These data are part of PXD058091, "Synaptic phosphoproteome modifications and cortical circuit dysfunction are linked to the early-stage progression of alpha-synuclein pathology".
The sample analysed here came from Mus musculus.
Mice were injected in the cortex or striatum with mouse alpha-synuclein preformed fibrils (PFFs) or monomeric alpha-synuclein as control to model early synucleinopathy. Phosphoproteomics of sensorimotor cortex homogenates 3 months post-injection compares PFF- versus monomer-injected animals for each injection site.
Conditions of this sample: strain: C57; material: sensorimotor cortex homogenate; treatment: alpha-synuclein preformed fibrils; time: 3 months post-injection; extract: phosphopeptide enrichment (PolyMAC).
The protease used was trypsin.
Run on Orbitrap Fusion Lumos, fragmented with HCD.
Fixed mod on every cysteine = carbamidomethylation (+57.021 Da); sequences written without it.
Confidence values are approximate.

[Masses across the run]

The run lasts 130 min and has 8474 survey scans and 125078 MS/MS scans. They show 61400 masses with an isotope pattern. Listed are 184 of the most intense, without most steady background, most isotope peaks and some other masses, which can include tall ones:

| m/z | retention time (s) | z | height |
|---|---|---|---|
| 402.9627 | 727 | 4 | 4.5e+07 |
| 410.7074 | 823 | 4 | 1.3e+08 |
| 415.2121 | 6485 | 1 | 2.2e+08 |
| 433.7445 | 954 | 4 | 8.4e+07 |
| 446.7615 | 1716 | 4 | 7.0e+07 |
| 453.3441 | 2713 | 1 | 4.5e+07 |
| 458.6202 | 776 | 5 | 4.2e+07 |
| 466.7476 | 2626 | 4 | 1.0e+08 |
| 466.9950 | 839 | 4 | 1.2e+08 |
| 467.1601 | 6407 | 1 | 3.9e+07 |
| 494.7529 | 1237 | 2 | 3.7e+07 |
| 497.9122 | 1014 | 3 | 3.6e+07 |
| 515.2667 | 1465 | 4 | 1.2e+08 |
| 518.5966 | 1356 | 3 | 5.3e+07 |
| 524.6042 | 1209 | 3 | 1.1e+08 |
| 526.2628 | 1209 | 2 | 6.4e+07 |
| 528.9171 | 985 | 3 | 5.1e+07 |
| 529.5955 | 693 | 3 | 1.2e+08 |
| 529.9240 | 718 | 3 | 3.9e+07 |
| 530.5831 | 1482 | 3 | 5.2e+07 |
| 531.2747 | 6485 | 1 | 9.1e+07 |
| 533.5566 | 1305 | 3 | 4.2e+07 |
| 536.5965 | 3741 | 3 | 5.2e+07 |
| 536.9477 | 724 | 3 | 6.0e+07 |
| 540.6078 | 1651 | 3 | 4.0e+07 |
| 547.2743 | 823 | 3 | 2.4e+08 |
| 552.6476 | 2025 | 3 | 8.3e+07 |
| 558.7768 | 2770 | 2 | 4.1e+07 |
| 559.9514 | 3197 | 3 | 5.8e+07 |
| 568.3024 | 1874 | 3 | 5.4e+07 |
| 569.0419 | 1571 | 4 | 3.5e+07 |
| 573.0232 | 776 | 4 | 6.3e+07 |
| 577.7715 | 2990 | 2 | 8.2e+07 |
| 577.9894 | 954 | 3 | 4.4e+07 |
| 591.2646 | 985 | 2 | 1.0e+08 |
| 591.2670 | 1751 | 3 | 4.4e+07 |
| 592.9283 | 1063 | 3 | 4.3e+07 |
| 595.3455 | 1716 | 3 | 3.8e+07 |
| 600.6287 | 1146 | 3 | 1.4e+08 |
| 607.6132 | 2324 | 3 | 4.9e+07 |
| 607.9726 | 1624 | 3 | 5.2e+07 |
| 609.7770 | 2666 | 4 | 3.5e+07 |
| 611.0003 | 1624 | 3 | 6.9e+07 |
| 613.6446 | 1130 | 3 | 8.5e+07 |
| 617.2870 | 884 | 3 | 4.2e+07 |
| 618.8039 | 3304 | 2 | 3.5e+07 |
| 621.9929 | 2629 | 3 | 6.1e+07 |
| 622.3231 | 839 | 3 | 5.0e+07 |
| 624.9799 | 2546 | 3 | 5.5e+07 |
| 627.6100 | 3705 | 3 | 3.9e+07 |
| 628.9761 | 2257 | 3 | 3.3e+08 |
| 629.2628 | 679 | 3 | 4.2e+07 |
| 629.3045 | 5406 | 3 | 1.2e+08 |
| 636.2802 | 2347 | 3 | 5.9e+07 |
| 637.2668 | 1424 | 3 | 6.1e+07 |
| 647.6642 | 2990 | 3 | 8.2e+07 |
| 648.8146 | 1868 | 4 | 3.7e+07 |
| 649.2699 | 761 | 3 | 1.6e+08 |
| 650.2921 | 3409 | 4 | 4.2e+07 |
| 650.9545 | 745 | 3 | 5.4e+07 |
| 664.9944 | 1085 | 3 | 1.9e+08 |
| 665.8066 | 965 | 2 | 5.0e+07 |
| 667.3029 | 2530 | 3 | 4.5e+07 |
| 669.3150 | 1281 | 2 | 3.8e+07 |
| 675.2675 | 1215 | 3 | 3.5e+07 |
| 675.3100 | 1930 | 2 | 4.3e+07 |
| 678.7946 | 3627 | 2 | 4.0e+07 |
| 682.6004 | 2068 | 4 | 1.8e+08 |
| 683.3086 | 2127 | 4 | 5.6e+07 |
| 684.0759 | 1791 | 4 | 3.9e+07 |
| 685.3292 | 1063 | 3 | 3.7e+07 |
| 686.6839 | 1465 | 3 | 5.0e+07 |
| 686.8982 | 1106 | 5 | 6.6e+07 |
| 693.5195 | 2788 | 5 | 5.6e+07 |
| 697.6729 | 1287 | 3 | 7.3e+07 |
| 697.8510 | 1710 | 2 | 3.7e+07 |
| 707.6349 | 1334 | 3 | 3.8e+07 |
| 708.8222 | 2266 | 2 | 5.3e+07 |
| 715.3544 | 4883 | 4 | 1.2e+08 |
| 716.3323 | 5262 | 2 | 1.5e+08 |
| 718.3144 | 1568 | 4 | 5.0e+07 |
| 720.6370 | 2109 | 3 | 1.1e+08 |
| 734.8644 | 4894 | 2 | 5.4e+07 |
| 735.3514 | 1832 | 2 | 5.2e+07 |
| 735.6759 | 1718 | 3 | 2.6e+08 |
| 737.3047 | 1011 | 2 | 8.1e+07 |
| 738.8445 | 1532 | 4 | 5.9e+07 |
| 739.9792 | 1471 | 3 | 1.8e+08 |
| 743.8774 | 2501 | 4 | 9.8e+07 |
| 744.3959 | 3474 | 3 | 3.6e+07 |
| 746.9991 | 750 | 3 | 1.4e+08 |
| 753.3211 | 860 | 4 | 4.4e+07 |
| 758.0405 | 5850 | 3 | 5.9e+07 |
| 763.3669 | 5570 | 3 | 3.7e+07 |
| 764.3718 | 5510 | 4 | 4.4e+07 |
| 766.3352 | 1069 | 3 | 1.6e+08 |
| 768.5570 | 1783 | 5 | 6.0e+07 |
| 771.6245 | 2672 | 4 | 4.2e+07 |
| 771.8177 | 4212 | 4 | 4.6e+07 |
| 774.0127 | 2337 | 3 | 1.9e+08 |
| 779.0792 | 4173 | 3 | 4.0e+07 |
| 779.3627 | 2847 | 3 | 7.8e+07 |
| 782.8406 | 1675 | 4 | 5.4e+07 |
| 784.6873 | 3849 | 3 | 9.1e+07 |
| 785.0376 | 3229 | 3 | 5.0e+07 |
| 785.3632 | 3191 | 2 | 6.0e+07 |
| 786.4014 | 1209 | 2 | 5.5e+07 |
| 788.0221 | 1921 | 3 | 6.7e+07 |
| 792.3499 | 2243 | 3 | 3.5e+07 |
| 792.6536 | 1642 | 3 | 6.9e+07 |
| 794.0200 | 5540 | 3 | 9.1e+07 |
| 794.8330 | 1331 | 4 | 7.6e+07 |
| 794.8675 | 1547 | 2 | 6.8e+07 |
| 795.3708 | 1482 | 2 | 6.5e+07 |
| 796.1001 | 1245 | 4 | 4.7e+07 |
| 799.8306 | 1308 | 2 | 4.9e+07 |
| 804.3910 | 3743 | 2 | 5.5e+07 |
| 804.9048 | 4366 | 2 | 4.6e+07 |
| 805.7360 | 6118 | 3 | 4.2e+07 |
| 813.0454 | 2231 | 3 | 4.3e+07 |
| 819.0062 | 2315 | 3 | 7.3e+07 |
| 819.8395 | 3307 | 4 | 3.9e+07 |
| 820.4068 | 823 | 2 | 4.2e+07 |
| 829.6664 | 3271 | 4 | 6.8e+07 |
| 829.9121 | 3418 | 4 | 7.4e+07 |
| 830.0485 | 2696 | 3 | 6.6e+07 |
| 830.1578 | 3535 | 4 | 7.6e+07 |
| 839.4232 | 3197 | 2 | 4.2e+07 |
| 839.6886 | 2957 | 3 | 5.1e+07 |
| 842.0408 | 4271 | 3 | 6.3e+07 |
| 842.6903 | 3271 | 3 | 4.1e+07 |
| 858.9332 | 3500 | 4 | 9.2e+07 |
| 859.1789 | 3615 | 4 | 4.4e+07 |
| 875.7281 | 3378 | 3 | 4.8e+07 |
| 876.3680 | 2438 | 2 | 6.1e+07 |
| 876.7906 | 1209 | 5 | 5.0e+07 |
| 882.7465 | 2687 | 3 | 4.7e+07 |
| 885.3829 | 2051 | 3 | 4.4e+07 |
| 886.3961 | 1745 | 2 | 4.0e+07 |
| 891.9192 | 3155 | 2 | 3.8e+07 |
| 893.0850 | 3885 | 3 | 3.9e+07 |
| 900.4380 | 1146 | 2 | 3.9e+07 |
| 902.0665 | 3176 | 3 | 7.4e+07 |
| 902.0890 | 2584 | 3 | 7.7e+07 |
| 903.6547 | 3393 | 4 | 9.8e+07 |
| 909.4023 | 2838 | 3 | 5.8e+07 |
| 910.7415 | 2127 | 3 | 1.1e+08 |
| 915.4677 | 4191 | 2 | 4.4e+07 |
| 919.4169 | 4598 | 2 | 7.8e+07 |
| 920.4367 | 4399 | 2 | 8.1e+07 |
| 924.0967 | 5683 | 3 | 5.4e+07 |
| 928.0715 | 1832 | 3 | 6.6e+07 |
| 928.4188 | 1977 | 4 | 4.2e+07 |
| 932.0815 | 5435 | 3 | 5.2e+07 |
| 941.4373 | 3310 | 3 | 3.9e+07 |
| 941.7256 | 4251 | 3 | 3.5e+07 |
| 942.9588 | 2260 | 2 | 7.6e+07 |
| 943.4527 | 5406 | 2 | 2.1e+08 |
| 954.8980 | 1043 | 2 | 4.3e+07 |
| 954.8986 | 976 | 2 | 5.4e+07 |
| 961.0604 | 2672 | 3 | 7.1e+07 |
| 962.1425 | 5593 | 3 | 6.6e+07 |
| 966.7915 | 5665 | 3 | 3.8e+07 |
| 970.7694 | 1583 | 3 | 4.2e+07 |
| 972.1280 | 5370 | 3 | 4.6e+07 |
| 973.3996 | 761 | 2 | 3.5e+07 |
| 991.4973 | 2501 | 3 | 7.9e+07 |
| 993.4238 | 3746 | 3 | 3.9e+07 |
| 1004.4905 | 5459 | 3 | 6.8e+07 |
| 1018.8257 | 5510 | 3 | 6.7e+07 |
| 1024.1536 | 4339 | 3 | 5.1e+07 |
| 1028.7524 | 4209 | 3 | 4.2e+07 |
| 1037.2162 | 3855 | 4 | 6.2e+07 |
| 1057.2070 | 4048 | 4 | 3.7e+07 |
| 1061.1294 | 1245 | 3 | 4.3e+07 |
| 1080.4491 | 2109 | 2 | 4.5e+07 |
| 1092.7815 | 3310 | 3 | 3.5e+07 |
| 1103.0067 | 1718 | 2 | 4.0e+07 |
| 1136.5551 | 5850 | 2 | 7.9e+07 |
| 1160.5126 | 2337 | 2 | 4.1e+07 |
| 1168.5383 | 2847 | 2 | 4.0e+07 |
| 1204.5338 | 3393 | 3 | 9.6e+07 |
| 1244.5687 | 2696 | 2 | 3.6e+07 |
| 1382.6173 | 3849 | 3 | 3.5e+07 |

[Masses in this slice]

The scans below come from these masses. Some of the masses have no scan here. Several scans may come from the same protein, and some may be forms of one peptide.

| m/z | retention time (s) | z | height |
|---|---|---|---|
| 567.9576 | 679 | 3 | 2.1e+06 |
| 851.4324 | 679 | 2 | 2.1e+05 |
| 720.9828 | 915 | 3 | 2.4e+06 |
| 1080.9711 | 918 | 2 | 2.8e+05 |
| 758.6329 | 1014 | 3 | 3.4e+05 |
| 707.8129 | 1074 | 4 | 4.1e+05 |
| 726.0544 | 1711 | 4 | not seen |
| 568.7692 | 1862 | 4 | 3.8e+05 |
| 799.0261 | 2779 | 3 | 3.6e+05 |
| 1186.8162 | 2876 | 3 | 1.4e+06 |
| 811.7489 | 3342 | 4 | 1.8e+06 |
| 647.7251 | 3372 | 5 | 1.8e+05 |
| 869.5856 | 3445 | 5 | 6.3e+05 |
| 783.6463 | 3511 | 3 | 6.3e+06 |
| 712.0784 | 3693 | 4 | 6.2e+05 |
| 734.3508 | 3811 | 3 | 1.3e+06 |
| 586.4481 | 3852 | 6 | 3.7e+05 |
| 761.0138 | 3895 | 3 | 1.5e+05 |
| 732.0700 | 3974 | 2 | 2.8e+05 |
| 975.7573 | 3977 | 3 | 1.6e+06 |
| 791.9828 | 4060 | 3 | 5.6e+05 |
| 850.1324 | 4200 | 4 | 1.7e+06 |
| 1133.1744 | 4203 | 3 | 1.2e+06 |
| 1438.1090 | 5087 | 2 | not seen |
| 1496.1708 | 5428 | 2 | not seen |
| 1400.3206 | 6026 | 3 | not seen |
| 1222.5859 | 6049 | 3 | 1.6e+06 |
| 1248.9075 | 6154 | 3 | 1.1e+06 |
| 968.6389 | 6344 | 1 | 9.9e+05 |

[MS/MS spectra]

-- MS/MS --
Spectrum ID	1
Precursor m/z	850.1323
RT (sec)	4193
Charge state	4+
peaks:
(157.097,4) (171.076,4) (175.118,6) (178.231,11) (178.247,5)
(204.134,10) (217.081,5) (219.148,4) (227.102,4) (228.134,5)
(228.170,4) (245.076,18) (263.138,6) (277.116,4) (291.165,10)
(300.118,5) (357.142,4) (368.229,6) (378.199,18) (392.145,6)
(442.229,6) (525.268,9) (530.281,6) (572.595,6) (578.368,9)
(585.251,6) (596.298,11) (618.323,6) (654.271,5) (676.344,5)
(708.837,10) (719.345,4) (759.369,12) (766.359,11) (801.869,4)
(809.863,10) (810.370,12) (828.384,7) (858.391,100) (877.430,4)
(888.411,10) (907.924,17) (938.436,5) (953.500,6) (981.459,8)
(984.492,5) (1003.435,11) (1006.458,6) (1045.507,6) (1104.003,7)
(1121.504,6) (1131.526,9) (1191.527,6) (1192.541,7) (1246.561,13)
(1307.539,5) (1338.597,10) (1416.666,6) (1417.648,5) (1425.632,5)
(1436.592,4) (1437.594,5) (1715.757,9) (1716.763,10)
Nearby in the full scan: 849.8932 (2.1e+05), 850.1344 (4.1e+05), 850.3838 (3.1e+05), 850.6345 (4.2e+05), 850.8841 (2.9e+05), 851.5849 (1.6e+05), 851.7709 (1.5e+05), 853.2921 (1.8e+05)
Matched peaks: 204.134 = y2; 291.165 = y3; 378.199 = y4; 525.268 = y5; 263.138 = y5^2+; 596.298 = y6; 759.369 = y7; 888.411 = y8; 1003.435 = y9; 1131.526 = y10; 1246.561 = y11; 1416.666 = y13; 708.837 = y13^2+; 766.359 = y14^2+; 809.863 = y15^2+; 1715.757 = y16; 858.391 = y16^2+; 572.595 = y16^3+; 907.924 = y17^2+; 981.459 = y18^2+; 228.170 = b2; 676.344 = b6; 1006.458 = b9; 1192.541 = b11; 1307.539 = b12; 654.271 = b12^2+; 1436.592 = b13; 368.229 = b4-H3PO4; 578.368 = b6-H3PO4; 1338.597 = b13-H3PO4; 217.081 = internal ED-CO; 245.076 = internal ED; 277.116 = internal EF; 300.118 = internal PSD; 357.142 = internal PSDG; 392.145 = internal DEF; 585.251 = internal PSDGLD; 810.370 = y15^2+ 13C; 1437.594 = b13 13C; 1716.763 = y16 13C
Match: VKAS[+79.9663]PITNDGEDEFVPSDGLDKDEYAFSSGK
How sure: 99%
Protein: DNA topoisomerase 2-beta (Top2b, Q64511)

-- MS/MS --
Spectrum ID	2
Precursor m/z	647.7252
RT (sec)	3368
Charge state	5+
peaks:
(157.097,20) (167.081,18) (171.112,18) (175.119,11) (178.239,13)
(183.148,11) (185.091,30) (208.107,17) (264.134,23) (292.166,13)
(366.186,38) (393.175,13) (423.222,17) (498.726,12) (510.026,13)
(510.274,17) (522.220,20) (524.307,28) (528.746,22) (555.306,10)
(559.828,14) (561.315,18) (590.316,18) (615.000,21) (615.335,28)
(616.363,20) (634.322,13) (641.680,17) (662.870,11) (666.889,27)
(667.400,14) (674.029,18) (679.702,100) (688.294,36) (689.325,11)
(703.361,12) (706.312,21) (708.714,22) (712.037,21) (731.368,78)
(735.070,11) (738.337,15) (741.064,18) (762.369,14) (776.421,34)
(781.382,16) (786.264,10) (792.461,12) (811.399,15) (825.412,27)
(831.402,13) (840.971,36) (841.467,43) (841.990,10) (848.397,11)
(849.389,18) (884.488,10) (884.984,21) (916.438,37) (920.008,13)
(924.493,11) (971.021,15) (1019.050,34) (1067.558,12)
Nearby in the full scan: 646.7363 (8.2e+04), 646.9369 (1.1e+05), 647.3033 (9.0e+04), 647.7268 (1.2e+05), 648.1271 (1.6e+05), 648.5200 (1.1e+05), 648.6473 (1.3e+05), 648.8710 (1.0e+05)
Matched peaks: 175.119 = y1; 524.307 = y10^2+; 559.828 = y11^2+; 616.363 = y12^2+; 666.889 = y13^2+; 840.971 = y16^2+; 884.488 = y17^2+; 920.008 = y18^2+; 1019.050 = y20^2+; 679.702 = y20^3+; 708.714 = y21^3+; 741.064 = y22^3+; 167.081 = b2-H3PO4; 264.134 = b3-H3PO4; 393.175 = b4-H3PO4; 522.220 = b5-H3PO4; 706.312 = b7-H3PO4; 786.264 = b7-H2O; 916.438 = b9-H3PO4; 841.467 = y16^2+ 13C; 884.984 = y17^2+ 13C
Match: S[+79.9663]PPEEPSPLPSPTASPNHTLAPASPAPVRPR
How sure: 80%
Competing matches: SPPEEPS[+79.9663]PLPSPTASPNHTLAPASPAPVRPR - 15%
The fragments leave the site open.
Protein: Amphiphysin (Amph, Q7TQF7)

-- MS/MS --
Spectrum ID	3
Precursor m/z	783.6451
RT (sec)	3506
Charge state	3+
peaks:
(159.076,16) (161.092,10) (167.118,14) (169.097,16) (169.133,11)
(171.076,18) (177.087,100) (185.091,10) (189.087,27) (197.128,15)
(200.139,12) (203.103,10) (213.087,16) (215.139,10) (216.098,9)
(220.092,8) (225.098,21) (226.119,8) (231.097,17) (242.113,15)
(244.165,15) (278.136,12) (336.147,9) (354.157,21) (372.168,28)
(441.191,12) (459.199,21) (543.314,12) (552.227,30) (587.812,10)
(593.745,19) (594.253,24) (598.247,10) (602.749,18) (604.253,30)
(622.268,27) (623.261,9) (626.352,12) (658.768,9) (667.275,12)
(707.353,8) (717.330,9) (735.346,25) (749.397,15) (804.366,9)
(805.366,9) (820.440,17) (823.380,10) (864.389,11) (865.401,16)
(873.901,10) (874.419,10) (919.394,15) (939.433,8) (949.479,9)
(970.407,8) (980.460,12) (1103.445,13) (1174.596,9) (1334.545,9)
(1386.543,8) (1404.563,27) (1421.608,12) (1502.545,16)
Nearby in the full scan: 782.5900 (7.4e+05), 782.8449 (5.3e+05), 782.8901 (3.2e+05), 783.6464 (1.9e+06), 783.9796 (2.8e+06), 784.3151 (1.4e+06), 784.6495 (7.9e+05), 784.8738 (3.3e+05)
Matched peaks: 177.087 = y2; 278.136 = y3; 749.397 = y7; 820.440 = y8; 949.479 = y9; 372.168 = b3; 459.199 = b4; 622.268 = b5; 735.346 = b6; 159.076 = y2-H2O; 354.157 = b3-H2O; 441.191 = b4-H2O; 604.253 = b5-H2O; 717.330 = b6-H2O; 804.366 = b7-H3PO4; 919.394 = b8-H3PO4; 1502.545 = b13-H3PO4; 707.353 = a6; 805.366 = b7-H3PO4 13C
Match: FSHSYLS[+79.9663]DS[+79.9663]DTEAKLTETSA
How sure: 60%
Competing matches: FSHSYLS[+79.9663]DSDT[+79.9663]EAKLTETSA - 25%; FSHSYLSDS[+79.9663]DT[+79.9663]EAKLTETSA - 15%
The fragments leave the site open.
Protein: Isoform 6 of Unconventional myosin-XVIIIa (Myo18a, Q9JMH9-6) (or a close relative)

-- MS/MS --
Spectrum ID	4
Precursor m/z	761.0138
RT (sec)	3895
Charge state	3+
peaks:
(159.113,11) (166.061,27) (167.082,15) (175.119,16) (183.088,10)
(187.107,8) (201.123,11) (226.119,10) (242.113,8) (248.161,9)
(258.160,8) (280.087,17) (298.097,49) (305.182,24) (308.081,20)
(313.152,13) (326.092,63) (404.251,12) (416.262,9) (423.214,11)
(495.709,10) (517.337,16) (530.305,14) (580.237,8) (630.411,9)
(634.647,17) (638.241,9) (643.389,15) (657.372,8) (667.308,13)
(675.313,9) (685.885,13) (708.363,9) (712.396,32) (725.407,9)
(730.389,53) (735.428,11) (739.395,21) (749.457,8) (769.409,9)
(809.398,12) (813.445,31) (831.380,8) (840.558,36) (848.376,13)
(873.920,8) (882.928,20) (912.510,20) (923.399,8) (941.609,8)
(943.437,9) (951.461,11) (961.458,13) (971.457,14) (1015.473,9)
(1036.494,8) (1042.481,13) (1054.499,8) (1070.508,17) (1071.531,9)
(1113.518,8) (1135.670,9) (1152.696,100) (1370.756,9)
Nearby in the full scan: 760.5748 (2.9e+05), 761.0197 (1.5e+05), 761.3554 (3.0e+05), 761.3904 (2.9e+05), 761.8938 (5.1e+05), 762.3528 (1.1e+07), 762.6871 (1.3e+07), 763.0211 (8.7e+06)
Matched peaks: 175.119 = y1; 416.262 = y3; 530.305 = y4; 643.389 = y5; 971.457 = b8; 1042.481 = b9; 1113.518 = b10; 201.123 = a2
Match: VETLHDFEAANS[+79.9663]DELNLQR
How sure: 90%
Protein: Amphiphysin (Amph, Q7TQF7)

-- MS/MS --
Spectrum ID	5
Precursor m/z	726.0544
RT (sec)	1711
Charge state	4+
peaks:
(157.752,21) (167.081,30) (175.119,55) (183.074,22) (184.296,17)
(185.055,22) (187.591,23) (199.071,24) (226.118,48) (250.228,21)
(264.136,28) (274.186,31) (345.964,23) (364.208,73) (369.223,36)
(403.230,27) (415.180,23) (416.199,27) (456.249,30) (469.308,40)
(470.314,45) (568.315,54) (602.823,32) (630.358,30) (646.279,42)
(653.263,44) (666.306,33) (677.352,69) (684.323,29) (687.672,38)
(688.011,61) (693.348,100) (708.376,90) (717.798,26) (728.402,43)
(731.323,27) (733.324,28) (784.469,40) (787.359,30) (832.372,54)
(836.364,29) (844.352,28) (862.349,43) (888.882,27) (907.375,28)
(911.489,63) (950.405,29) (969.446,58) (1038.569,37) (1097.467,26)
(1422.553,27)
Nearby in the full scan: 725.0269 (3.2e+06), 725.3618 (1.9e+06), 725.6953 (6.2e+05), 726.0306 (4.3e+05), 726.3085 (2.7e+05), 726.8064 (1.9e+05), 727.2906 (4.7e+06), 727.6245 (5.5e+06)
Matched peaks: 175.119 = y1; 274.186 = y2; 403.230 = y3; 630.358 = y5; 364.208 = y6^2+; 911.489 = y8; 456.249 = y8^2+; 787.359 = y14^2+; 646.279 = b6; 862.349 = b8; 844.352 = b8-H2O
Match: SRDESASETST[+79.9663]PSEHS[+79.9663]AAPSPQVEVR
How sure: 25%
Competing matches: SRDESASETS[+79.9663]TPSEHS[+79.9663]AAPSPQVEVR - 15%; SRDESASETST[+79.9663]PS[+79.9663]EHSAAPSPQVEVR - 10%; SRDESASETS[+79.9663]T[+79.9663]PSEHSAAPSPQVEVR - 10%
The fragments leave the site open.
Protein: Isoform 6 of Unconventional myosin-XVIIIa (Myo18a, Q9JMH9-6) (or a close relative), if the peptide is right

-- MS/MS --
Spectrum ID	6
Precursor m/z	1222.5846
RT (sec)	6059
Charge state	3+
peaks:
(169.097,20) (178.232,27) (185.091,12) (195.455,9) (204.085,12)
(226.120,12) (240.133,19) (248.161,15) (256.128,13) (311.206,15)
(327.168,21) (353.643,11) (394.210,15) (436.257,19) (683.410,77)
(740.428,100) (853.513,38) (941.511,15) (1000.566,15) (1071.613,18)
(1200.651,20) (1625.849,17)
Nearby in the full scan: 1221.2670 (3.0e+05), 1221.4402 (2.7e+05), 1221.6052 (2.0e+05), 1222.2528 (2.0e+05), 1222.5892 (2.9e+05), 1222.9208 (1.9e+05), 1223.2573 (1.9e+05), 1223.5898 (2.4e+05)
Matched peaks: 248.161 = y2; 683.410 = y7; 740.428 = y8; 853.513 = y9; 1000.566 = y10; 1071.613 = y11; 1200.651 = y12; 169.097 = internal PA; 185.091 = internal SP; 240.133 = internal PAA; 436.257 = internal PPAAV
Match: ASLNPFDEDDLSSPTEGAIS[+79.9663]PAAVEAFLGPPAAVTK with an M+1 precursor
How sure: 35%
Competing matches: ASLNPFDEDDLSS[+79.9663]PTEGAISPAAVEAFLGPPAAVTK with an M+1 precursor - 15%
The fragments leave the site open.
Protein: Rabenosyn-5 (Rbsn, Q80Y56), if the peptide is right

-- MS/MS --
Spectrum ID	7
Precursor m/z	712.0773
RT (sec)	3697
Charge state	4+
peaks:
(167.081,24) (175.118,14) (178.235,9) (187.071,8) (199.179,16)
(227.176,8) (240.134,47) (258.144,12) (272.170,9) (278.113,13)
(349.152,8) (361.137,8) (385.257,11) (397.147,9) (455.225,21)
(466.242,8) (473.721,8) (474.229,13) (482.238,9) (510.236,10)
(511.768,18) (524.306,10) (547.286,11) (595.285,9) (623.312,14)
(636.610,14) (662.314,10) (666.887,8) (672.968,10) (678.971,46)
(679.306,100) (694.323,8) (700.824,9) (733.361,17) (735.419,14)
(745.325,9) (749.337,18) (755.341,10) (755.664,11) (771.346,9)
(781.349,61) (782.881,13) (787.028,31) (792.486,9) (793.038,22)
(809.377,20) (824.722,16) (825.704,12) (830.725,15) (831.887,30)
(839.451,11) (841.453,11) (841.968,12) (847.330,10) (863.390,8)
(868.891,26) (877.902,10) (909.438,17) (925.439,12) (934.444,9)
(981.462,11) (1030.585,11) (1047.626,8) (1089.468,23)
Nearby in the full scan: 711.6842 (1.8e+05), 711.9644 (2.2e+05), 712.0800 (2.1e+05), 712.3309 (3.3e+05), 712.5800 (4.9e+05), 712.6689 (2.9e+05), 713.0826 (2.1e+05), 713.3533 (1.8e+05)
Matched peaks: 175.118 = y1; 466.242 = y4; 595.285 = y5; 781.349 = y7; 909.438 = y8; 455.225 = y8^2+; 511.768 = y9^2+; 863.390 = y24^3+; 258.144 = b3; 877.902 = y17-H3PO4^2+; 934.444 = y18-H3PO4^2+; 240.134 = b3-H2O; 397.147 = internal DSGH
Match: GSIILDSGHLSTAS[+79.9663]SSDDLKGEEGSFR
How sure: 20%
Competing matches: GSIILDSGHLS[+79.9663]TASSSDDLKGEEGSFR - 20%; GSIILDSGHLSTASS[+79.9663]SDDLKGEEGSFR - 15%; GSIILDSGHLSTASSS[+79.9663]DDLKGEEGSFR - 15%
The fragments leave the site open.
Protein: Isoform 6 of Unconventional myosin-XVIIIa (Myo18a, Q9JMH9-6) (or a close relative), if the peptide is right

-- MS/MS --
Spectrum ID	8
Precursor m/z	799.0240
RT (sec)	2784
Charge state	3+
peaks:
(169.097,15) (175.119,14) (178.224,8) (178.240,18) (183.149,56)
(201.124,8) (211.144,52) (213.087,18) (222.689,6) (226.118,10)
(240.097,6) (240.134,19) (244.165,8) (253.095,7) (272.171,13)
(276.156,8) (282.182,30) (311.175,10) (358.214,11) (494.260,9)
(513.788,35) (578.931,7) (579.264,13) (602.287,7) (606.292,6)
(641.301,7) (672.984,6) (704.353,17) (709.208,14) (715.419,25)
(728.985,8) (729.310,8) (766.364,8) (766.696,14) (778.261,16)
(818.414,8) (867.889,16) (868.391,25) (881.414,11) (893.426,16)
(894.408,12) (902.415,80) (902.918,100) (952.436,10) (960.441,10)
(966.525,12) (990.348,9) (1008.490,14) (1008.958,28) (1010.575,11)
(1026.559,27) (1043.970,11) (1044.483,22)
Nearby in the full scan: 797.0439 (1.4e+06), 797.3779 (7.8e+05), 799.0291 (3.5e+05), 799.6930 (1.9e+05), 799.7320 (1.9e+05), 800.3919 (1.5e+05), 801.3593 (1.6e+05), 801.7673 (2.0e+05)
Matched peaks: 175.119 = y1; 272.171 = y2; 715.419 = y6; 358.214 = y6^2+; 1026.559 = y9; 513.788 = y9^2+; 704.353 = y12^2+; 211.144 = b2; 282.182 = b3; 494.260 = b5; 902.415 = y16-H3PO4^2+; 1043.970 = y19-H3PO4^2+; 183.149 = a2; 766.364 = precursor-H3PO4^3+; 169.097 = internal AP; 201.124 = internal SI; 213.087 = internal PD; 253.095 = internal HD; 766.696 = precursor-H3PO4^3+ 13C; 902.918 = y16-H3PO4^2+ 13C
Match: PLAPDPS[+79.9663]DDEHDPVDSISRPR
How sure: 90%
Protein: Isoform 6 of Unconventional myosin-XVIIIa (Myo18a, Q9JMH9-6) (or a close relative)

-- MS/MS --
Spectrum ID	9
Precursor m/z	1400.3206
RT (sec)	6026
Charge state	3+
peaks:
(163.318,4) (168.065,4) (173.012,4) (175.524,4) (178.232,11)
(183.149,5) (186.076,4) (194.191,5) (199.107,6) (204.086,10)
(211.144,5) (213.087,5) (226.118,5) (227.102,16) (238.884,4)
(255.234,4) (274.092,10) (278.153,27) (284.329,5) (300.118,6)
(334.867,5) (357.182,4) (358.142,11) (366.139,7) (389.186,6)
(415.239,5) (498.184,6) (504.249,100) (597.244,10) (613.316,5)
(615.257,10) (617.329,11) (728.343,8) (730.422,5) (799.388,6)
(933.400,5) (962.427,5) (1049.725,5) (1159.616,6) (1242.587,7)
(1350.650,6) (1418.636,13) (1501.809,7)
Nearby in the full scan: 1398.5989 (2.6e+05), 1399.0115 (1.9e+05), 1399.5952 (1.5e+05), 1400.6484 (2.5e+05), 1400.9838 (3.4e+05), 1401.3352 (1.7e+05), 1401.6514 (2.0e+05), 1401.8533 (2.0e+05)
Matched peaks: 278.153 = y2; 504.249 = y4; 617.329 = y5; 730.422 = y6; 1159.616 = y10; 213.087 = b2; 300.118 = b3; 615.257 = b6; 728.343 = b7; 799.388 = b8; 389.186 = y3-H2O; 498.184 = b5-H2O; 597.244 = b6-H2O; 183.149 = internal IP-CO; 199.107 = internal PE-CO; 211.144 = internal IP; 226.118 = internal PQ; 227.102 = internal PE; 358.142 = internal PEM; 415.239 = internal MGLL; 613.316 = internal PSDTVL
Match: DPSDTVLASPQEQGEGLSSTAGSSELSELS[+79.9663]QMGLLIPEMK
How sure: 35%
Competing matches: DPSDTVLAS[+79.9663]PQEQGEGLSSTAGSSELSELSQMGLLIPEMK - 20%; DPSDTVLASPQEQGEGLSSTAGSSELS[+79.9663]ELSQMGLLIPEMK - 15%
The fragments leave the site open.
Protein: Pleckstrin homology domain-containing family M member 2 (Plekhm2, Q80TQ5), if the peptide is right

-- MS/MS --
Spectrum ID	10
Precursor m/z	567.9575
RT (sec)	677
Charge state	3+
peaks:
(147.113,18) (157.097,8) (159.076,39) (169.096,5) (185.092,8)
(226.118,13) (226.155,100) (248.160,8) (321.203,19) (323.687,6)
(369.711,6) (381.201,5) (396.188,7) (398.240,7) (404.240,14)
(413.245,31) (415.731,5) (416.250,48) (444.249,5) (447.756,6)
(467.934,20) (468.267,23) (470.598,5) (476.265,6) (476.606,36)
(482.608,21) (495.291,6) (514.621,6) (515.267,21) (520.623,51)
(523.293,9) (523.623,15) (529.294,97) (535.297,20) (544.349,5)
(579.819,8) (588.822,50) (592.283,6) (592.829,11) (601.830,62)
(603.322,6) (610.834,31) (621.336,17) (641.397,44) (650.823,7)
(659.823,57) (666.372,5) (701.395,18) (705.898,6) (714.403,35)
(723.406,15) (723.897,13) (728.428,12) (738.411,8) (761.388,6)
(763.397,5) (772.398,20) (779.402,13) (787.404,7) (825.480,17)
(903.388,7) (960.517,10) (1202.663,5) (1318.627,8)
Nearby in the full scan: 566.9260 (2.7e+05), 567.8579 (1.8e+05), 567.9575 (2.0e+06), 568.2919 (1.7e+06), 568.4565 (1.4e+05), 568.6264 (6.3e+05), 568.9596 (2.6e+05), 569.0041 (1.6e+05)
Matched peaks: 147.113 = y1; 248.160 = y2; 416.250 = y4; 544.349 = y5; 641.397 = y6; 321.203 = y6^2+; 728.428 = y7; 825.480 = y8; 413.245 = y8^2+; 1318.627 = y12; 659.823 = y12^2+; 772.398 = y14^2+; 515.267 = y14^3+; 159.076 = b2; 398.240 = y4-H2O; 404.240 = y8-H2O^2+; 447.756 = y9-H3PO4^2+; 610.834 = y12-H3PO4^2+; 650.823 = y12-H2O^2+; 723.406 = y14-H3PO4^2+; 763.397 = y14-H2O^2+; 779.402 = b8-H3PO4; 535.297 = precursor-H3PO4^3+; 495.291 = internal PKPAT
Match: SAPKPQTS[+79.9663]PSPKPATK
How sure: 95%
Protein: Adenylyl cyclase-associated protein 1 (Cap1, P40124)

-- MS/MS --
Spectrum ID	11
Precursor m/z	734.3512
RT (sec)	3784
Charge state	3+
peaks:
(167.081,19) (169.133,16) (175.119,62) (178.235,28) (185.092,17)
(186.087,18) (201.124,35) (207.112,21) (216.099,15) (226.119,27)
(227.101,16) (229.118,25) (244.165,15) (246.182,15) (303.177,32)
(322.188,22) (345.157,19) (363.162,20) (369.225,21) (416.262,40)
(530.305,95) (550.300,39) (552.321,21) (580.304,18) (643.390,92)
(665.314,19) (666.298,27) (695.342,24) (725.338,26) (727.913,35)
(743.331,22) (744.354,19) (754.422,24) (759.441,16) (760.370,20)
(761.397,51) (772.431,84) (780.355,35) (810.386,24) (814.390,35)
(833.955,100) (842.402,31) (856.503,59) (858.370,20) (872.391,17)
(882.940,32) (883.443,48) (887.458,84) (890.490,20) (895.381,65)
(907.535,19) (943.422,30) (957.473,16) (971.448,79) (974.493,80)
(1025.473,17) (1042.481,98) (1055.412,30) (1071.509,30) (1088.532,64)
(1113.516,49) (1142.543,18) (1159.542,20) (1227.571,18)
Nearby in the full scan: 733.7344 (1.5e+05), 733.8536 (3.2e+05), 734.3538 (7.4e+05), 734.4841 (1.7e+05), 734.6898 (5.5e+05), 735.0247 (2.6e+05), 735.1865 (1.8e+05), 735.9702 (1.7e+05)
Against scan 4, the neutral mass is about 79.99 Da lighter. The peaks in common include scan 4's b8, b9, b10, y1, y3, y4 and y5.
Matched peaks: 175.119 = y1; 303.177 = y2; 416.262 = y3; 530.305 = y4; 643.390 = y5; 772.431 = y6; 887.458 = y7; 974.493 = y8; 1088.532 = y9; 229.118 = b2; 580.304 = b5; 695.342 = b6; 842.402 = b7; 971.448 = b8; 1042.481 = b9; 1113.516 = b10; 1227.571 = b11; 754.422 = y6-H2O; 957.473 = y8-NH3; 1071.509 = y9-NH3; 1142.543 = y10-NH3; 201.124 = a2; 186.087 = internal AN
Match: VETLHDFEAANSDELNLQR
How sure: 90%
Protein: Amphiphysin (Amph, Q7TQF7)

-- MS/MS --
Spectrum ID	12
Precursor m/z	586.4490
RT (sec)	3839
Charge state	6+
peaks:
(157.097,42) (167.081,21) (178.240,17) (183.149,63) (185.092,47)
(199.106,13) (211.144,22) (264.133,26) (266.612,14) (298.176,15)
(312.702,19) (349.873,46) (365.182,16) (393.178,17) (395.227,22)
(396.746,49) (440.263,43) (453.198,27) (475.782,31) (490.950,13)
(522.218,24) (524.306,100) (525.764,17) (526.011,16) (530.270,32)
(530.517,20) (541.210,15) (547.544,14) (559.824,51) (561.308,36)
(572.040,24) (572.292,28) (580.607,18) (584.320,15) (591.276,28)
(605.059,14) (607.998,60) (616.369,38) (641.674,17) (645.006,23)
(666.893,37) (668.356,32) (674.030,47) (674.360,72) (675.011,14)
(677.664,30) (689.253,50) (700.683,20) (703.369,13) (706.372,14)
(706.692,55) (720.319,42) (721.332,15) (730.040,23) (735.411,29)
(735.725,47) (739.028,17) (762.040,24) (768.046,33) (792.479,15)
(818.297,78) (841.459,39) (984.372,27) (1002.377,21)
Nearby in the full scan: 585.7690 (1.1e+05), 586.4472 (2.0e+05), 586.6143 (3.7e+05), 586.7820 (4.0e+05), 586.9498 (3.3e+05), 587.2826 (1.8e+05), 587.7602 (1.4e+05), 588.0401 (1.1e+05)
Matched peaks: 312.702 = y5^2+; 792.479 = y7; 396.746 = y7^2+; 440.263 = y8^2+; 475.782 = y9^2+; 524.306 = y10^2+; 349.873 = y10^3+; 559.824 = y11^2+; 616.369 = y12^2+; 666.893 = y13^2+; 735.411 = y14^2+; 841.459 = y16^2+; 561.308 = y16^3+; 768.046 = y22^3+; 199.106 = b2; 689.253 = b6; 818.297 = b7; 1002.377 = b9; 365.182 = b4-H3PO4; 591.276 = b6-H3PO4; 720.319 = b7-H3PO4; 984.372 = b9-H2O; 157.097 = internal PS-CO; 167.081 = internal PS-H2O; 183.149 = internal PL-CO; 185.092 = internal PS; 211.144 = internal PL; 298.176 = internal SPL; 395.227 = internal PSPL; 453.198 = internal PPEE
Match: TPS[+79.9663]PPEEPSPLPS[+79.9663]PTASPN[+0.9840]HTLAPASPAPVRPR
How sure: 70%
Competing matches: TPS[+79.9663]PPEEPSPLPSPTAS[+79.9663]PNHTLAPASPAPVRPR with an M+1 precursor - 5%
Protein: Amphiphysin (Amph, Q7TQF7), if the peptide is right

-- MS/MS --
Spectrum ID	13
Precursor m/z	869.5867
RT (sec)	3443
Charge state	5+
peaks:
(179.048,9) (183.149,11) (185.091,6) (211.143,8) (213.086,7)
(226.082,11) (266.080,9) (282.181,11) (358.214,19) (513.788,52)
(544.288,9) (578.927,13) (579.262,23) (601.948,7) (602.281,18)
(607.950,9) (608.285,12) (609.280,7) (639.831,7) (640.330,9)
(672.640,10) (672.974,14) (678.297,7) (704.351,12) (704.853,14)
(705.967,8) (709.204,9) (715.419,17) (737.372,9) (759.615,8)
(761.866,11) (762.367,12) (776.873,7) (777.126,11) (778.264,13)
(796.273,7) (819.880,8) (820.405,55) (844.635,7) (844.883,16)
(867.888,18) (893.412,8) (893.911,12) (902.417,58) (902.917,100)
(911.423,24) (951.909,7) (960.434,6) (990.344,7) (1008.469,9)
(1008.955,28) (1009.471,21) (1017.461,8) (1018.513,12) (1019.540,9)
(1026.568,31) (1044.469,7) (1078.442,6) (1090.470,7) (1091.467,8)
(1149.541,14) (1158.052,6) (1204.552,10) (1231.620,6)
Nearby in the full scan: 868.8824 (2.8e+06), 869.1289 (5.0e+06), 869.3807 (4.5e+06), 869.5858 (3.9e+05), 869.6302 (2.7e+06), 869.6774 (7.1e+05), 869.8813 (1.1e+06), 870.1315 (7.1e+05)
Matched peaks: 715.419 = y6; 358.214 = y6^2+; 1026.568 = y9; 513.788 = y9^2+; 639.831 = y11^2+; 704.351 = y12^2+; 761.866 = y13^2+; 911.423 = y16^2+; 607.950 = y16^3+; 1017.461 = y18^2+; 1158.052 = y21^2+; 902.417 = y16-H2O^2+; 1008.955 = y18-NH3^2+; 1044.469 = y19-NH3^2+; 1149.541 = y21-NH3^2+; 183.149 = internal PL-CO; 185.091 = internal PS; 211.143 = internal PL; 213.086 = internal PD; 282.181 = internal PLA; 609.280 = internal PTSHW; 737.372 = internal PTSHWK; 608.285 = y16^3+ 13C; 640.330 = y11^2+ 13C; 704.853 = y12^2+ 13C; 762.367 = y13^2+ 13C; 902.917 = y16-H2O^2+ 13C
Match: APSDDGSLKS[+79.9663]SS[+79.9663]PTSHWKPLAPDPSDDEHDPVDSISRPR with an M+1 precursor
How sure: 5%
Competing matches: APS[+79.9663]DDGSLKSSS[+79.9663]PTSHWKPLAPDPSDDEHDPVDSISRPR with an M+1 precursor - 5%; APSDDGS[+79.9663]LKSSS[+79.9663]PTSHWKPLAPDPSDDEHDPVDSISRPR with an M+1 precursor - 5%; APSDDGSLKSS[+79.9663]S[+79.9663]PTSHWKPLAPDPSDDEHDPVDSISRPR with an M+1 precursor - 5%
The fragments leave the site open.
Protein: Isoform 6 of Unconventional myosin-XVIIIa (Myo18a, Q9JMH9-6) (or a close relative), if the peptide is right

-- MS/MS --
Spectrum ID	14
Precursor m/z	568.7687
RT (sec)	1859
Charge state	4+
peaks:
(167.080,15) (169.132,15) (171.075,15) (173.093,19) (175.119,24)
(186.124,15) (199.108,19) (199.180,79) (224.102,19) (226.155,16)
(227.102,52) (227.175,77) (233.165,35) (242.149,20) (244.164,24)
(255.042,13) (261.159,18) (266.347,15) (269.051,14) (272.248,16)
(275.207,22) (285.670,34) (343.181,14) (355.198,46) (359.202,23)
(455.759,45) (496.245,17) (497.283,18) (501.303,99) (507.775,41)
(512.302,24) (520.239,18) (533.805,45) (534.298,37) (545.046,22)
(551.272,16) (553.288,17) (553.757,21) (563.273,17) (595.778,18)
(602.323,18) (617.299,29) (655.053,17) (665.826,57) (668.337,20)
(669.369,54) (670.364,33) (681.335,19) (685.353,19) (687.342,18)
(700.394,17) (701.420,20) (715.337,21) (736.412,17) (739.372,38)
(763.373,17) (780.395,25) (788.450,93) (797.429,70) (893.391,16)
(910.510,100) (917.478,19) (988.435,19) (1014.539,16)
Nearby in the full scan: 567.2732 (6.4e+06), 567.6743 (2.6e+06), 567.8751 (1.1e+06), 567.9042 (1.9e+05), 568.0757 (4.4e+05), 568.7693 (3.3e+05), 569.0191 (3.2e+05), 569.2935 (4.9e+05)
Matched peaks: 275.207 = y2; 501.303 = y4; 701.420 = y6; 788.450 = y7; 917.478 = y8; 1014.539 = y9; 507.775 = y9^2+; 687.342 = y13^2+; 173.093 = b2; 242.149 = y4-H2O^2+
Match: ATS[+79.9663]PPHLDGTSNPESTVPEKK
How sure: 80%
Protein: Protein PML (Pml, Q60953), if the peptide is right

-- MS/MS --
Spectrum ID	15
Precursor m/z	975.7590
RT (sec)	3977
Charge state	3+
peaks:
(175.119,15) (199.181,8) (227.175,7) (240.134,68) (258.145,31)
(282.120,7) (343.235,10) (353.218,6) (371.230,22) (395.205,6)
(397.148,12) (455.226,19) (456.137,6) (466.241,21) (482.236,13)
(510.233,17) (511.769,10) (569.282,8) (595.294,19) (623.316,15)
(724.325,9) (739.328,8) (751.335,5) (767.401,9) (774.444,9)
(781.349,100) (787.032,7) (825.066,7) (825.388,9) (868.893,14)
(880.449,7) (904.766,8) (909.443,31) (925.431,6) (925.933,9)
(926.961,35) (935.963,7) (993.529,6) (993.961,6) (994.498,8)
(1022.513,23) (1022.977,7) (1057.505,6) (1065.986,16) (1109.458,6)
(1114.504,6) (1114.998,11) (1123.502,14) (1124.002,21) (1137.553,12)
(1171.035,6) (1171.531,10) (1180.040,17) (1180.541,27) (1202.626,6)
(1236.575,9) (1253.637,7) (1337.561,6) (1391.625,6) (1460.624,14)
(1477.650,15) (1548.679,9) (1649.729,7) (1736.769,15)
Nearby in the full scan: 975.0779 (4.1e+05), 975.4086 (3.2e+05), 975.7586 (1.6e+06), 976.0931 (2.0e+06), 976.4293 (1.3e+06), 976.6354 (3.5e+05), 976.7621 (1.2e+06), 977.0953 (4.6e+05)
Matched peaks: 175.119 = y1; 466.241 = y4; 724.325 = y6; 781.349 = y7; 909.443 = y8; 455.226 = y8^2+; 1022.513 = y9; 511.769 = y9^2+; 1137.553 = y10; 569.282 = y10^2+; 258.145 = b3; 371.230 = b4; 880.449 = b9; 993.529 = b10; 240.134 = b3-H2O; 353.218 = b4-H2O; 343.235 = a4; 199.181 = internal II-CO; 227.175 = internal II; 282.120 = internal SGH; 395.205 = internal SGHL; 397.148 = internal DSGH
Match: GSIILDSGHLSTAS[+79.9663]S[+79.9663]SDDLKGEEGSFR
How sure: 20%
Competing matches: GSIILDSGHLS[+79.9663]TAS[+79.9663]SSDDLKGEEGSFR - 10%; GSIILDSGHLS[+79.9663]TASS[+79.9663]SDDLKGEEGSFR - 10%; GSIILDSGHLSTASS[+79.9663]S[+79.9663]DDLKGEEGSFR - 10%
The fragments leave the site open.
Protein: Isoform 6 of Unconventional myosin-XVIIIa (Myo18a, Q9JMH9-6) (or a close relative), if the peptide is right

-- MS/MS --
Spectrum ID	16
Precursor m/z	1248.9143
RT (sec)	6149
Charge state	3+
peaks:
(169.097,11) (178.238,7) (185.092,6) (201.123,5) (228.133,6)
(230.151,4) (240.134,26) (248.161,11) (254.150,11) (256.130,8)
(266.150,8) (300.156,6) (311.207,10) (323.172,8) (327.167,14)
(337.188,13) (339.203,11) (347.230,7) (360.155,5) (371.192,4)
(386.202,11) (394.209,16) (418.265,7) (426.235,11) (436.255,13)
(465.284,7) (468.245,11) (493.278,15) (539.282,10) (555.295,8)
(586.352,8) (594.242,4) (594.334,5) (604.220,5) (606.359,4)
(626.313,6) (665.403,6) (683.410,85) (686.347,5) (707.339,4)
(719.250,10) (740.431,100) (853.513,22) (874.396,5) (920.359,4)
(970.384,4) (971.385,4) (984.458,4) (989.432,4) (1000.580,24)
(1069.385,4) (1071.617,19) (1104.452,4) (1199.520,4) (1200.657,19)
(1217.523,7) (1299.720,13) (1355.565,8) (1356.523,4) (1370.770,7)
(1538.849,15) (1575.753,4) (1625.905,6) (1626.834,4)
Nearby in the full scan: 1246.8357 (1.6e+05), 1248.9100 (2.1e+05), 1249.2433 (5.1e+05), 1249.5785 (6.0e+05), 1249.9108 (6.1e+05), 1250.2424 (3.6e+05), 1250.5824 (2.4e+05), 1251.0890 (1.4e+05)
Matched peaks: 248.161 = y2; 347.230 = y3; 418.265 = y4; 586.352 = y6; 683.410 = y7; 740.431 = y8; 853.513 = y9; 1000.580 = y10; 1071.617 = y11; 1200.657 = y12; 1299.720 = y13; 1370.770 = y14; 1538.849 = y16; 386.202 = b4; 874.396 = b8; 989.432 = b9; 1104.452 = b10; 1217.523 = b11; 230.151 = y2-H2O; 201.123 = y4-NH3^2+; 665.403 = y7-H2O; 254.150 = b3-H2O; 1199.520 = b11-H2O; 169.097 = internal PA; 228.133 = internal LN; 240.134 = internal PAA; 266.150 = internal PPA; 300.156 = internal AVE; 323.172 = internal GPPA; 337.188 = internal PPAA; 339.203 = internal PAAV; 360.155 = internal PFD; 371.192 = internal EGAI; 436.255 = internal PPAAV; 468.245 = internal PAAVE; 539.282 = internal PAAVEA; 604.220 = internal PFDED; 719.250 = internal PFDEDD
Match: ASLNPFDEDDLSS[+79.9663]PTEGAIS[+79.9663]PAAVEAFLGPPAAVTK
How sure: 35%
Competing matches: ASLNPFDEDDLS[+79.9663]S[+79.9663]PTEGAISPAAVEAFLGPPAAVTK - 25%; ASLNPFDEDDLSS[+79.9663]PT[+79.9663]EGAISPAAVEAFLGPPAAVTK - 15%; ASLNPFDEDDLS[+79.9663]SPTEGAIS[+79.9663]PAAVEAFLGPPAAVTK - 5%
The fragments leave the site open.
Protein: Rabenosyn-5 (Rbsn, Q80Y56)

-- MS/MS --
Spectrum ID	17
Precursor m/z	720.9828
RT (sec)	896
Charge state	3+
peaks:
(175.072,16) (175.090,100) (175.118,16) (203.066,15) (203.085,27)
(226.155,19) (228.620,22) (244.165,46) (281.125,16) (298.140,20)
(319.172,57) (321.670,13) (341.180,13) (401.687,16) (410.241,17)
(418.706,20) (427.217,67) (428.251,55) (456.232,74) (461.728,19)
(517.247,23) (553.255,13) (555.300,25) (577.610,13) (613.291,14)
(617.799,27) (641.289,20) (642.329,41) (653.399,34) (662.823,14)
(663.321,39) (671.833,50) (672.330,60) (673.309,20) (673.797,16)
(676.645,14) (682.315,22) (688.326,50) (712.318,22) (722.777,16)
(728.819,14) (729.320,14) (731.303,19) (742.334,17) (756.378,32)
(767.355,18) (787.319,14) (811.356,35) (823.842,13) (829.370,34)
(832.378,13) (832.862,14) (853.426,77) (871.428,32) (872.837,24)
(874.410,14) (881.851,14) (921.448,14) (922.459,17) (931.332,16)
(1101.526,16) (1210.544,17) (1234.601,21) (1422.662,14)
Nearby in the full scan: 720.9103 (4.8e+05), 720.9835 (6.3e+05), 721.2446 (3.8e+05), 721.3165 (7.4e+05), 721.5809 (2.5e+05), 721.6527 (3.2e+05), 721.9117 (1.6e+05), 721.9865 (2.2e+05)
Matched peaks: 175.118 = y1; 319.172 = y3; 456.232 = y4; 228.620 = y4^2+; 555.300 = y5; 642.329 = y6; 321.670 = y6^2+; 756.378 = y7; 853.426 = y8; 427.217 = y8^2+; 203.066 = b2; 641.289 = b6; 742.334 = b7; 829.370 = b8; 418.706 = y8-NH3^2+; 922.459 = y9-H3PO4; 461.728 = y9-H3PO4^2+; 1234.601 = y12-H3PO4; 617.799 = y12-H3PO4^2+; 1422.662 = y14-H3PO4; 874.410 = y17-H3PO4^2+; 298.140 = b3-H2O; 811.356 = b8-H2O; 1210.544 = b12-H3PO4; 175.072 = a2; 613.291 = a6; 688.326 = precursor-H3PO4^3+
Match: DSLSTHTSPSQS[+79.9663]PNSVHGSR
How sure: 98%
Protein: Rabenosyn-5 (Rbsn, Q80Y56)

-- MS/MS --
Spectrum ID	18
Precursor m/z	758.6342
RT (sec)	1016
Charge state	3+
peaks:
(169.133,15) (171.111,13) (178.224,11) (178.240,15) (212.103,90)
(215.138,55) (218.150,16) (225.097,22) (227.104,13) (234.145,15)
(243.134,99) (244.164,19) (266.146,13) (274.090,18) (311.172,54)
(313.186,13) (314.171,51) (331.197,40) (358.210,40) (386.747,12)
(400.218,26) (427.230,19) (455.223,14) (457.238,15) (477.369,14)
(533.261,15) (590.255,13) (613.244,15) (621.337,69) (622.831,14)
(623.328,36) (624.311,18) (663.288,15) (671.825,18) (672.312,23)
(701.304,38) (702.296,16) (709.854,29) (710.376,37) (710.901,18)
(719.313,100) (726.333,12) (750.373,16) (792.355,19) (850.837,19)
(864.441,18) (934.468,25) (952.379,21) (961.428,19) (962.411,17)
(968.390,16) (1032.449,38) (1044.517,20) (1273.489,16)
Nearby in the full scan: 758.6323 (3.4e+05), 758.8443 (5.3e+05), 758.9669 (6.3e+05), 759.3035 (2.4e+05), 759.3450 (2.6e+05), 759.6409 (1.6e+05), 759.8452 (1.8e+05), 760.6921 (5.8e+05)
Matched peaks: 234.145 = y2; 331.197 = y3; 243.134 = b2; 314.171 = b3; 313.186 = y3-H2O; 400.218 = y4-H3PO4; 792.355 = y8-H3PO4; 952.379 = y9-H3PO4; 215.138 = a2
Match: LEAVSHTSDM[+15.9949]HCGYGDS[+79.9663]PSK
How sure: 90%
Protein: Adenylyl cyclase-associated protein 1 (Cap1, P40124)

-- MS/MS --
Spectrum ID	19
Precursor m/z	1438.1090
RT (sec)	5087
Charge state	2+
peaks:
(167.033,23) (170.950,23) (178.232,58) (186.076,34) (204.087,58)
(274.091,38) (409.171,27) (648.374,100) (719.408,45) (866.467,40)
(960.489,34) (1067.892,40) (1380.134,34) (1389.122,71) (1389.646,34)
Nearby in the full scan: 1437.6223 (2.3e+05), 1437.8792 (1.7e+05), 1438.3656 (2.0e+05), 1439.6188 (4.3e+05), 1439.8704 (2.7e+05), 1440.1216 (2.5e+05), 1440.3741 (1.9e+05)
Matched peaks: 648.374 = y6; 719.408 = y7; 866.467 = y8
Match: S[+79.9663]EDDSAKFDSNEEDTASVFAPSFGLK with an M+2 precursor
How sure: 20%
Competing matches: SEDDSAKFDSNEEDT[+79.9663]ASVFAPSFGLK with an M+2 precursor - 10%; SEDDS[+79.9663]AKFDSNEEDTASVFAPSFGLK with an M+2 precursor - 10%; SEDDSAKFDS[+79.9663]NEEDTASVFAPSFGLK with an M+2 precursor - 10%
The fragments leave the site open.
Protein: DNA topoisomerase 2-beta (Top2b, Q64511), if the peptide is right

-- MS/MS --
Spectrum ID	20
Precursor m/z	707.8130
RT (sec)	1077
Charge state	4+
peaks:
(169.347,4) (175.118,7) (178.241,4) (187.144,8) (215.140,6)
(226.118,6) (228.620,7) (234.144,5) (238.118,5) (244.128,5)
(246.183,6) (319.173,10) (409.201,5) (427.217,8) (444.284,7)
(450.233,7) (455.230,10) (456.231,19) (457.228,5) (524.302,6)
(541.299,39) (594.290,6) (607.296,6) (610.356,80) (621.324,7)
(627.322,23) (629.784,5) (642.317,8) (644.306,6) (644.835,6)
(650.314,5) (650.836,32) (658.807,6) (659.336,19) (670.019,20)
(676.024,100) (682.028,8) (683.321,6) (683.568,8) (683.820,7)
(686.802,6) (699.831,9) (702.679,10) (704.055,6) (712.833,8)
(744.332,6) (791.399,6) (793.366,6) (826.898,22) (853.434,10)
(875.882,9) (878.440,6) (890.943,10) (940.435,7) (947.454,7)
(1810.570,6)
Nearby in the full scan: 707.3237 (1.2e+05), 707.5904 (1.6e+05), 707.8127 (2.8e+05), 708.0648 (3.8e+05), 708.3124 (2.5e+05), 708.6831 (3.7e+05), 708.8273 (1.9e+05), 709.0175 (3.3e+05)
Matched peaks: no assignments
Match: no peptide assigned

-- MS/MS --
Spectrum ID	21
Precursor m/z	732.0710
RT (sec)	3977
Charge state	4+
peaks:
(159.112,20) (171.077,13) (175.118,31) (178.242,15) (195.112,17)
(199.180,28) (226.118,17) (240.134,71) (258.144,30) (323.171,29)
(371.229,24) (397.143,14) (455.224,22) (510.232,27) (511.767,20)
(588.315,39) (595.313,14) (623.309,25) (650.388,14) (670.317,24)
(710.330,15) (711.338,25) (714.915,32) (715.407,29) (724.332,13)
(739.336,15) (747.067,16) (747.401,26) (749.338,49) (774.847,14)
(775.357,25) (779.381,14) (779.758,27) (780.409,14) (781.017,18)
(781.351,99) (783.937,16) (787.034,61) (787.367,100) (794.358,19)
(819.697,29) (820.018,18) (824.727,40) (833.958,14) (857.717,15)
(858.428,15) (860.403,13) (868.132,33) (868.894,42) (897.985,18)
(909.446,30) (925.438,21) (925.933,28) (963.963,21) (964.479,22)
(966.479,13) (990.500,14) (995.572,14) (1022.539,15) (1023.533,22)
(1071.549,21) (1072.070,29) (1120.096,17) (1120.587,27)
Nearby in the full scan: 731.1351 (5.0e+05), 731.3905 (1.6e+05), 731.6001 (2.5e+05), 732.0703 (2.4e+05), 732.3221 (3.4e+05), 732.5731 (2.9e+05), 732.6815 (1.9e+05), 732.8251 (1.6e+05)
Matched peaks: 175.118 = y1; 724.332 = y6; 781.351 = y7; 909.446 = y8; 455.224 = y8^2+; 1022.539 = y9; 511.767 = y9^2+; 670.317 = y12^2+; 258.144 = b3; 371.229 = b4; 240.134 = b3-H2O
Match: GSIILDS[+79.9663]GHLS[+79.9663]TASSSDDLKGEEGSFR
How sure: 10%
Competing matches: GSIILDSGHLS[+79.9663]TAS[+79.9663]SSDDLKGEEGSFR - 10%; GSIILDS[+79.9663]GHLSTAS[+79.9663]SSDDLKGEEGSFR - 10%; GSIILDSGHLS[+79.9663]TASS[+79.9663]SDDLKGEEGSFR - 10%
The fragments leave the site open.
Protein: Isoform 6 of Unconventional myosin-XVIIIa (Myo18a, Q9JMH9-6) (or a close relative), if the peptide is right

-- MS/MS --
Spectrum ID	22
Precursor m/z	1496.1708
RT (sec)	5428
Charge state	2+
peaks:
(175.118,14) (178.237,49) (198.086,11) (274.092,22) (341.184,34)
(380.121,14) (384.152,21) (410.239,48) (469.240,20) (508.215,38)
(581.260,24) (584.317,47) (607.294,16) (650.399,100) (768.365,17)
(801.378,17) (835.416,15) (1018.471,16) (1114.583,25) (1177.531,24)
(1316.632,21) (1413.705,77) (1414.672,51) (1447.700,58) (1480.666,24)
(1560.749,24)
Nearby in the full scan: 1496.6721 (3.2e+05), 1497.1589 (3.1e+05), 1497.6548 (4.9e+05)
Matched peaks: 175.118 = y1; 650.399 = y6; 1114.583 = y10; 1316.632 = y12; 1413.705 = y13; 1560.749 = y14; 1480.666 = b13-H3PO4
Match: KTSFDQDS[+79.9663]DVDIFPSDFTSEPPALPR
How sure: 25%
Competing matches: KTS[+79.9663]FDQDSDVDIFPSDFTSEPPALPR - 20%; KT[+79.9663]SFDQDSDVDIFPSDFTSEPPALPR - 15%
The fragments leave the site open.
Protein: DNA topoisomerase 2-beta (Top2b, Q64511), if the peptide is right

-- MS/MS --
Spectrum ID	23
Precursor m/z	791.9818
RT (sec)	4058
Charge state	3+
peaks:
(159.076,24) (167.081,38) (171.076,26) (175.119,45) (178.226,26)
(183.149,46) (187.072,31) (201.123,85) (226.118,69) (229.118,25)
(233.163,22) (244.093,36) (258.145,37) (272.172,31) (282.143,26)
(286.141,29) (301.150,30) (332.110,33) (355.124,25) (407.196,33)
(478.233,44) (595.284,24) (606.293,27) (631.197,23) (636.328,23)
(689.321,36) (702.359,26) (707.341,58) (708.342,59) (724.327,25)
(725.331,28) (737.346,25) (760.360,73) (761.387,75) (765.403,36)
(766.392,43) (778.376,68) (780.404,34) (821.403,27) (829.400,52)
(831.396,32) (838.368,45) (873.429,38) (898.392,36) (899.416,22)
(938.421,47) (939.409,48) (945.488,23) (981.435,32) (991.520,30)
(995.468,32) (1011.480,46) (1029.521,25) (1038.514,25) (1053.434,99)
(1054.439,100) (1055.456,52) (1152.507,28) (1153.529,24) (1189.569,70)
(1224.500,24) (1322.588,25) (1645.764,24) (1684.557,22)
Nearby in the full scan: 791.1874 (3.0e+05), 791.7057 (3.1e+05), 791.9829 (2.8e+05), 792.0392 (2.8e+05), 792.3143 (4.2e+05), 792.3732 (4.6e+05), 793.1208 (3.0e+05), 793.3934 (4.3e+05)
Matched peaks: 407.196 = y3; 478.233 = y4; 606.293 = y5; 707.341 = y6; 778.376 = y7; 1053.434 = y9; 1152.507 = y10; 187.072 = b2; 258.145 = y2-H2O; 760.360 = y7-H2O; 631.197 = b6-H2O; 159.076 = a2; 286.141 = internal DAV; 301.150 = internal ATQ; 332.110 = internal SED; 1054.439 = y9 13C
Match: ADMSEDMQQDAVDCATQAMEK
How sure: 90%
Protein: Dynein light chain 2, cytoplasmic (Dynll2, Q9D0M5)

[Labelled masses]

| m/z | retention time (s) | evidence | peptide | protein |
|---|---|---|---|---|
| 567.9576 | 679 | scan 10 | SAPKPQTS[+79.9663]PSPKPATK | Cap1 |
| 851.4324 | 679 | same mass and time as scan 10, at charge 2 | SAPKPQTS[+79.9663]PSPKPATK | Cap1 |
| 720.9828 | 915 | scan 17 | DSLSTHTSPSQS[+79.9663]PNSVHGSR | Rbsn |
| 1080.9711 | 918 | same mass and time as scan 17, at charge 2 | DSLSTHTSPSQS[+79.9663]PNSVHGSR | Rbsn |
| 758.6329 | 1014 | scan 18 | LEAVSHTSDM[+15.9949]HCGYGDS[+79.9663]PSK | Cap1 |
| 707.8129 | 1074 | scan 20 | unassigned | - |
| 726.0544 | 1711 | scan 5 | SRDESASETST[+79.9663]PSEHS[+79.9663]AAPSPQVEVR (only a guess) | Myo18a (or a close relative), if the peptide is right |
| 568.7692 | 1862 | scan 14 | ATS[+79.9663]PPHLDGTSNPESTVPEKK (uncertain) | Pml, if the peptide is right |
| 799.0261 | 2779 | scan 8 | PLAPDPS[+79.9663]DDEHDPVDSISRPR | Myo18a (or a close relative) |
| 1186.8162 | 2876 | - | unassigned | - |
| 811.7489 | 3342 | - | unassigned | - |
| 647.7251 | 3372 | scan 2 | S[+79.9663]PPEEPSPLPSPTASPNHTLAPASPAPVRPR (site uncertain) | Amph |
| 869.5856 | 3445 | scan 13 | APSDDGSLKS[+79.9663]SS[+79.9663]PTSHWKPLAPDPSDDEHDPVDSISRPR with an M+1 precursor (only a guess) | Myo18a (or a close relative), if the peptide is right |
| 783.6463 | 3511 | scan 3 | FSHSYLS[+79.9663]DS[+79.9663]DTEAKLTETSA (site uncertain) | Myo18a (or a close relative) |
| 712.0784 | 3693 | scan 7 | GSIILDSGHLSTAS[+79.9663]SSDDLKGEEGSFR (only a guess) | Myo18a (or a close relative), if the peptide is right |
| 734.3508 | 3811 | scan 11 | VETLHDFEAANSDELNLQR | Amph |
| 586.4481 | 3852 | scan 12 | TPS[+79.9663]PPEEPSPLPS[+79.9663]PTASPN[+0.9840]HTLAPASPAPVRPR (uncertain) | Amph, if the peptide is right |
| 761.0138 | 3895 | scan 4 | VETLHDFEAANS[+79.9663]DELNLQR | Amph |
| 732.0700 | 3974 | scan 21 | GSIILDS[+79.9663]GHLS[+79.9663]TASSSDDLKGEEGSFR (only a guess) | Myo18a (or a close relative), if the peptide is right |
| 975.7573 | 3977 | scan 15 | GSIILDSGHLSTAS[+79.9663]S[+79.9663]SDDLKGEEGSFR (only a guess) | Myo18a (or a close relative), if the peptide is right |
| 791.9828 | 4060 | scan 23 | ADMSEDMQQDAVDCATQAMEK | Dynll2 |
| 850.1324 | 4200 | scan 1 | VKAS[+79.9663]PITNDGEDEFVPSDGLDKDEYAFSSGK | Top2b |
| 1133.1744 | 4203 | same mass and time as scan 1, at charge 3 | VKAS[+79.9663]PITNDGEDEFVPSDGLDKDEYAFSSGK | Top2b |
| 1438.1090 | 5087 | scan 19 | S[+79.9663]EDDSAKFDSNEEDTASVFAPSFGLK with an M+2 precursor (only a guess) | Top2b, if the peptide is right |
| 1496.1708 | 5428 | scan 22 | KTSFDQDS[+79.9663]DVDIFPSDFTSEPPALPR (only a guess) | Top2b, if the peptide is right |
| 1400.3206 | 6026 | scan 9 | DPSDTVLASPQEQGEGLSSTAGSSELSELS[+79.9663]QMGLLIPEMK (only a guess) | Plekhm2, if the peptide is right |
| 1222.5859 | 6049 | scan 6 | ASLNPFDEDDLSSPTEGAIS[+79.9663]PAAVEAFLGPPAAVTK with an M+1 precursor (only a guess) | Rbsn, if the peptide is right |
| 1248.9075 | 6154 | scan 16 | ASLNPFDEDDLSS[+79.9663]PTEGAIS[+79.9663]PAAVEAFLGPPAAVTK (site uncertain) | Rbsn |
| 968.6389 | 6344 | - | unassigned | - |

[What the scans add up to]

- Scans 2, 4 and 11: 2 peptides of Amphiphysin (Amph, Q7TQF7). These scans cover residues 262-292 and 618-636 of its 686 residues. Scan 12 may belong here too.
- Scans 3 and 8: 2 peptides of Isoform 6 of Unconventional myosin-XVIIIa (Myo18a, Q9JMH9-6). These scans cover residues 2022-2062 of its 2062 residues. Each could also come from a close relative. Scans 5, 7, 13, 15 and 21 may belong here too.
- Scans 10 and 18: 2 peptides of Adenylyl cyclase-associated protein 1 (Cap1, P40124). These scans cover residues 18-37 and 300-315 of its 474 residues.
- Scans 16 and 17: 2 peptides of Rabenosyn-5 (Rbsn, Q80Y56). These scans cover residues 207-226 and 623-658 of its 783 residues. Scan 6 may belong here too.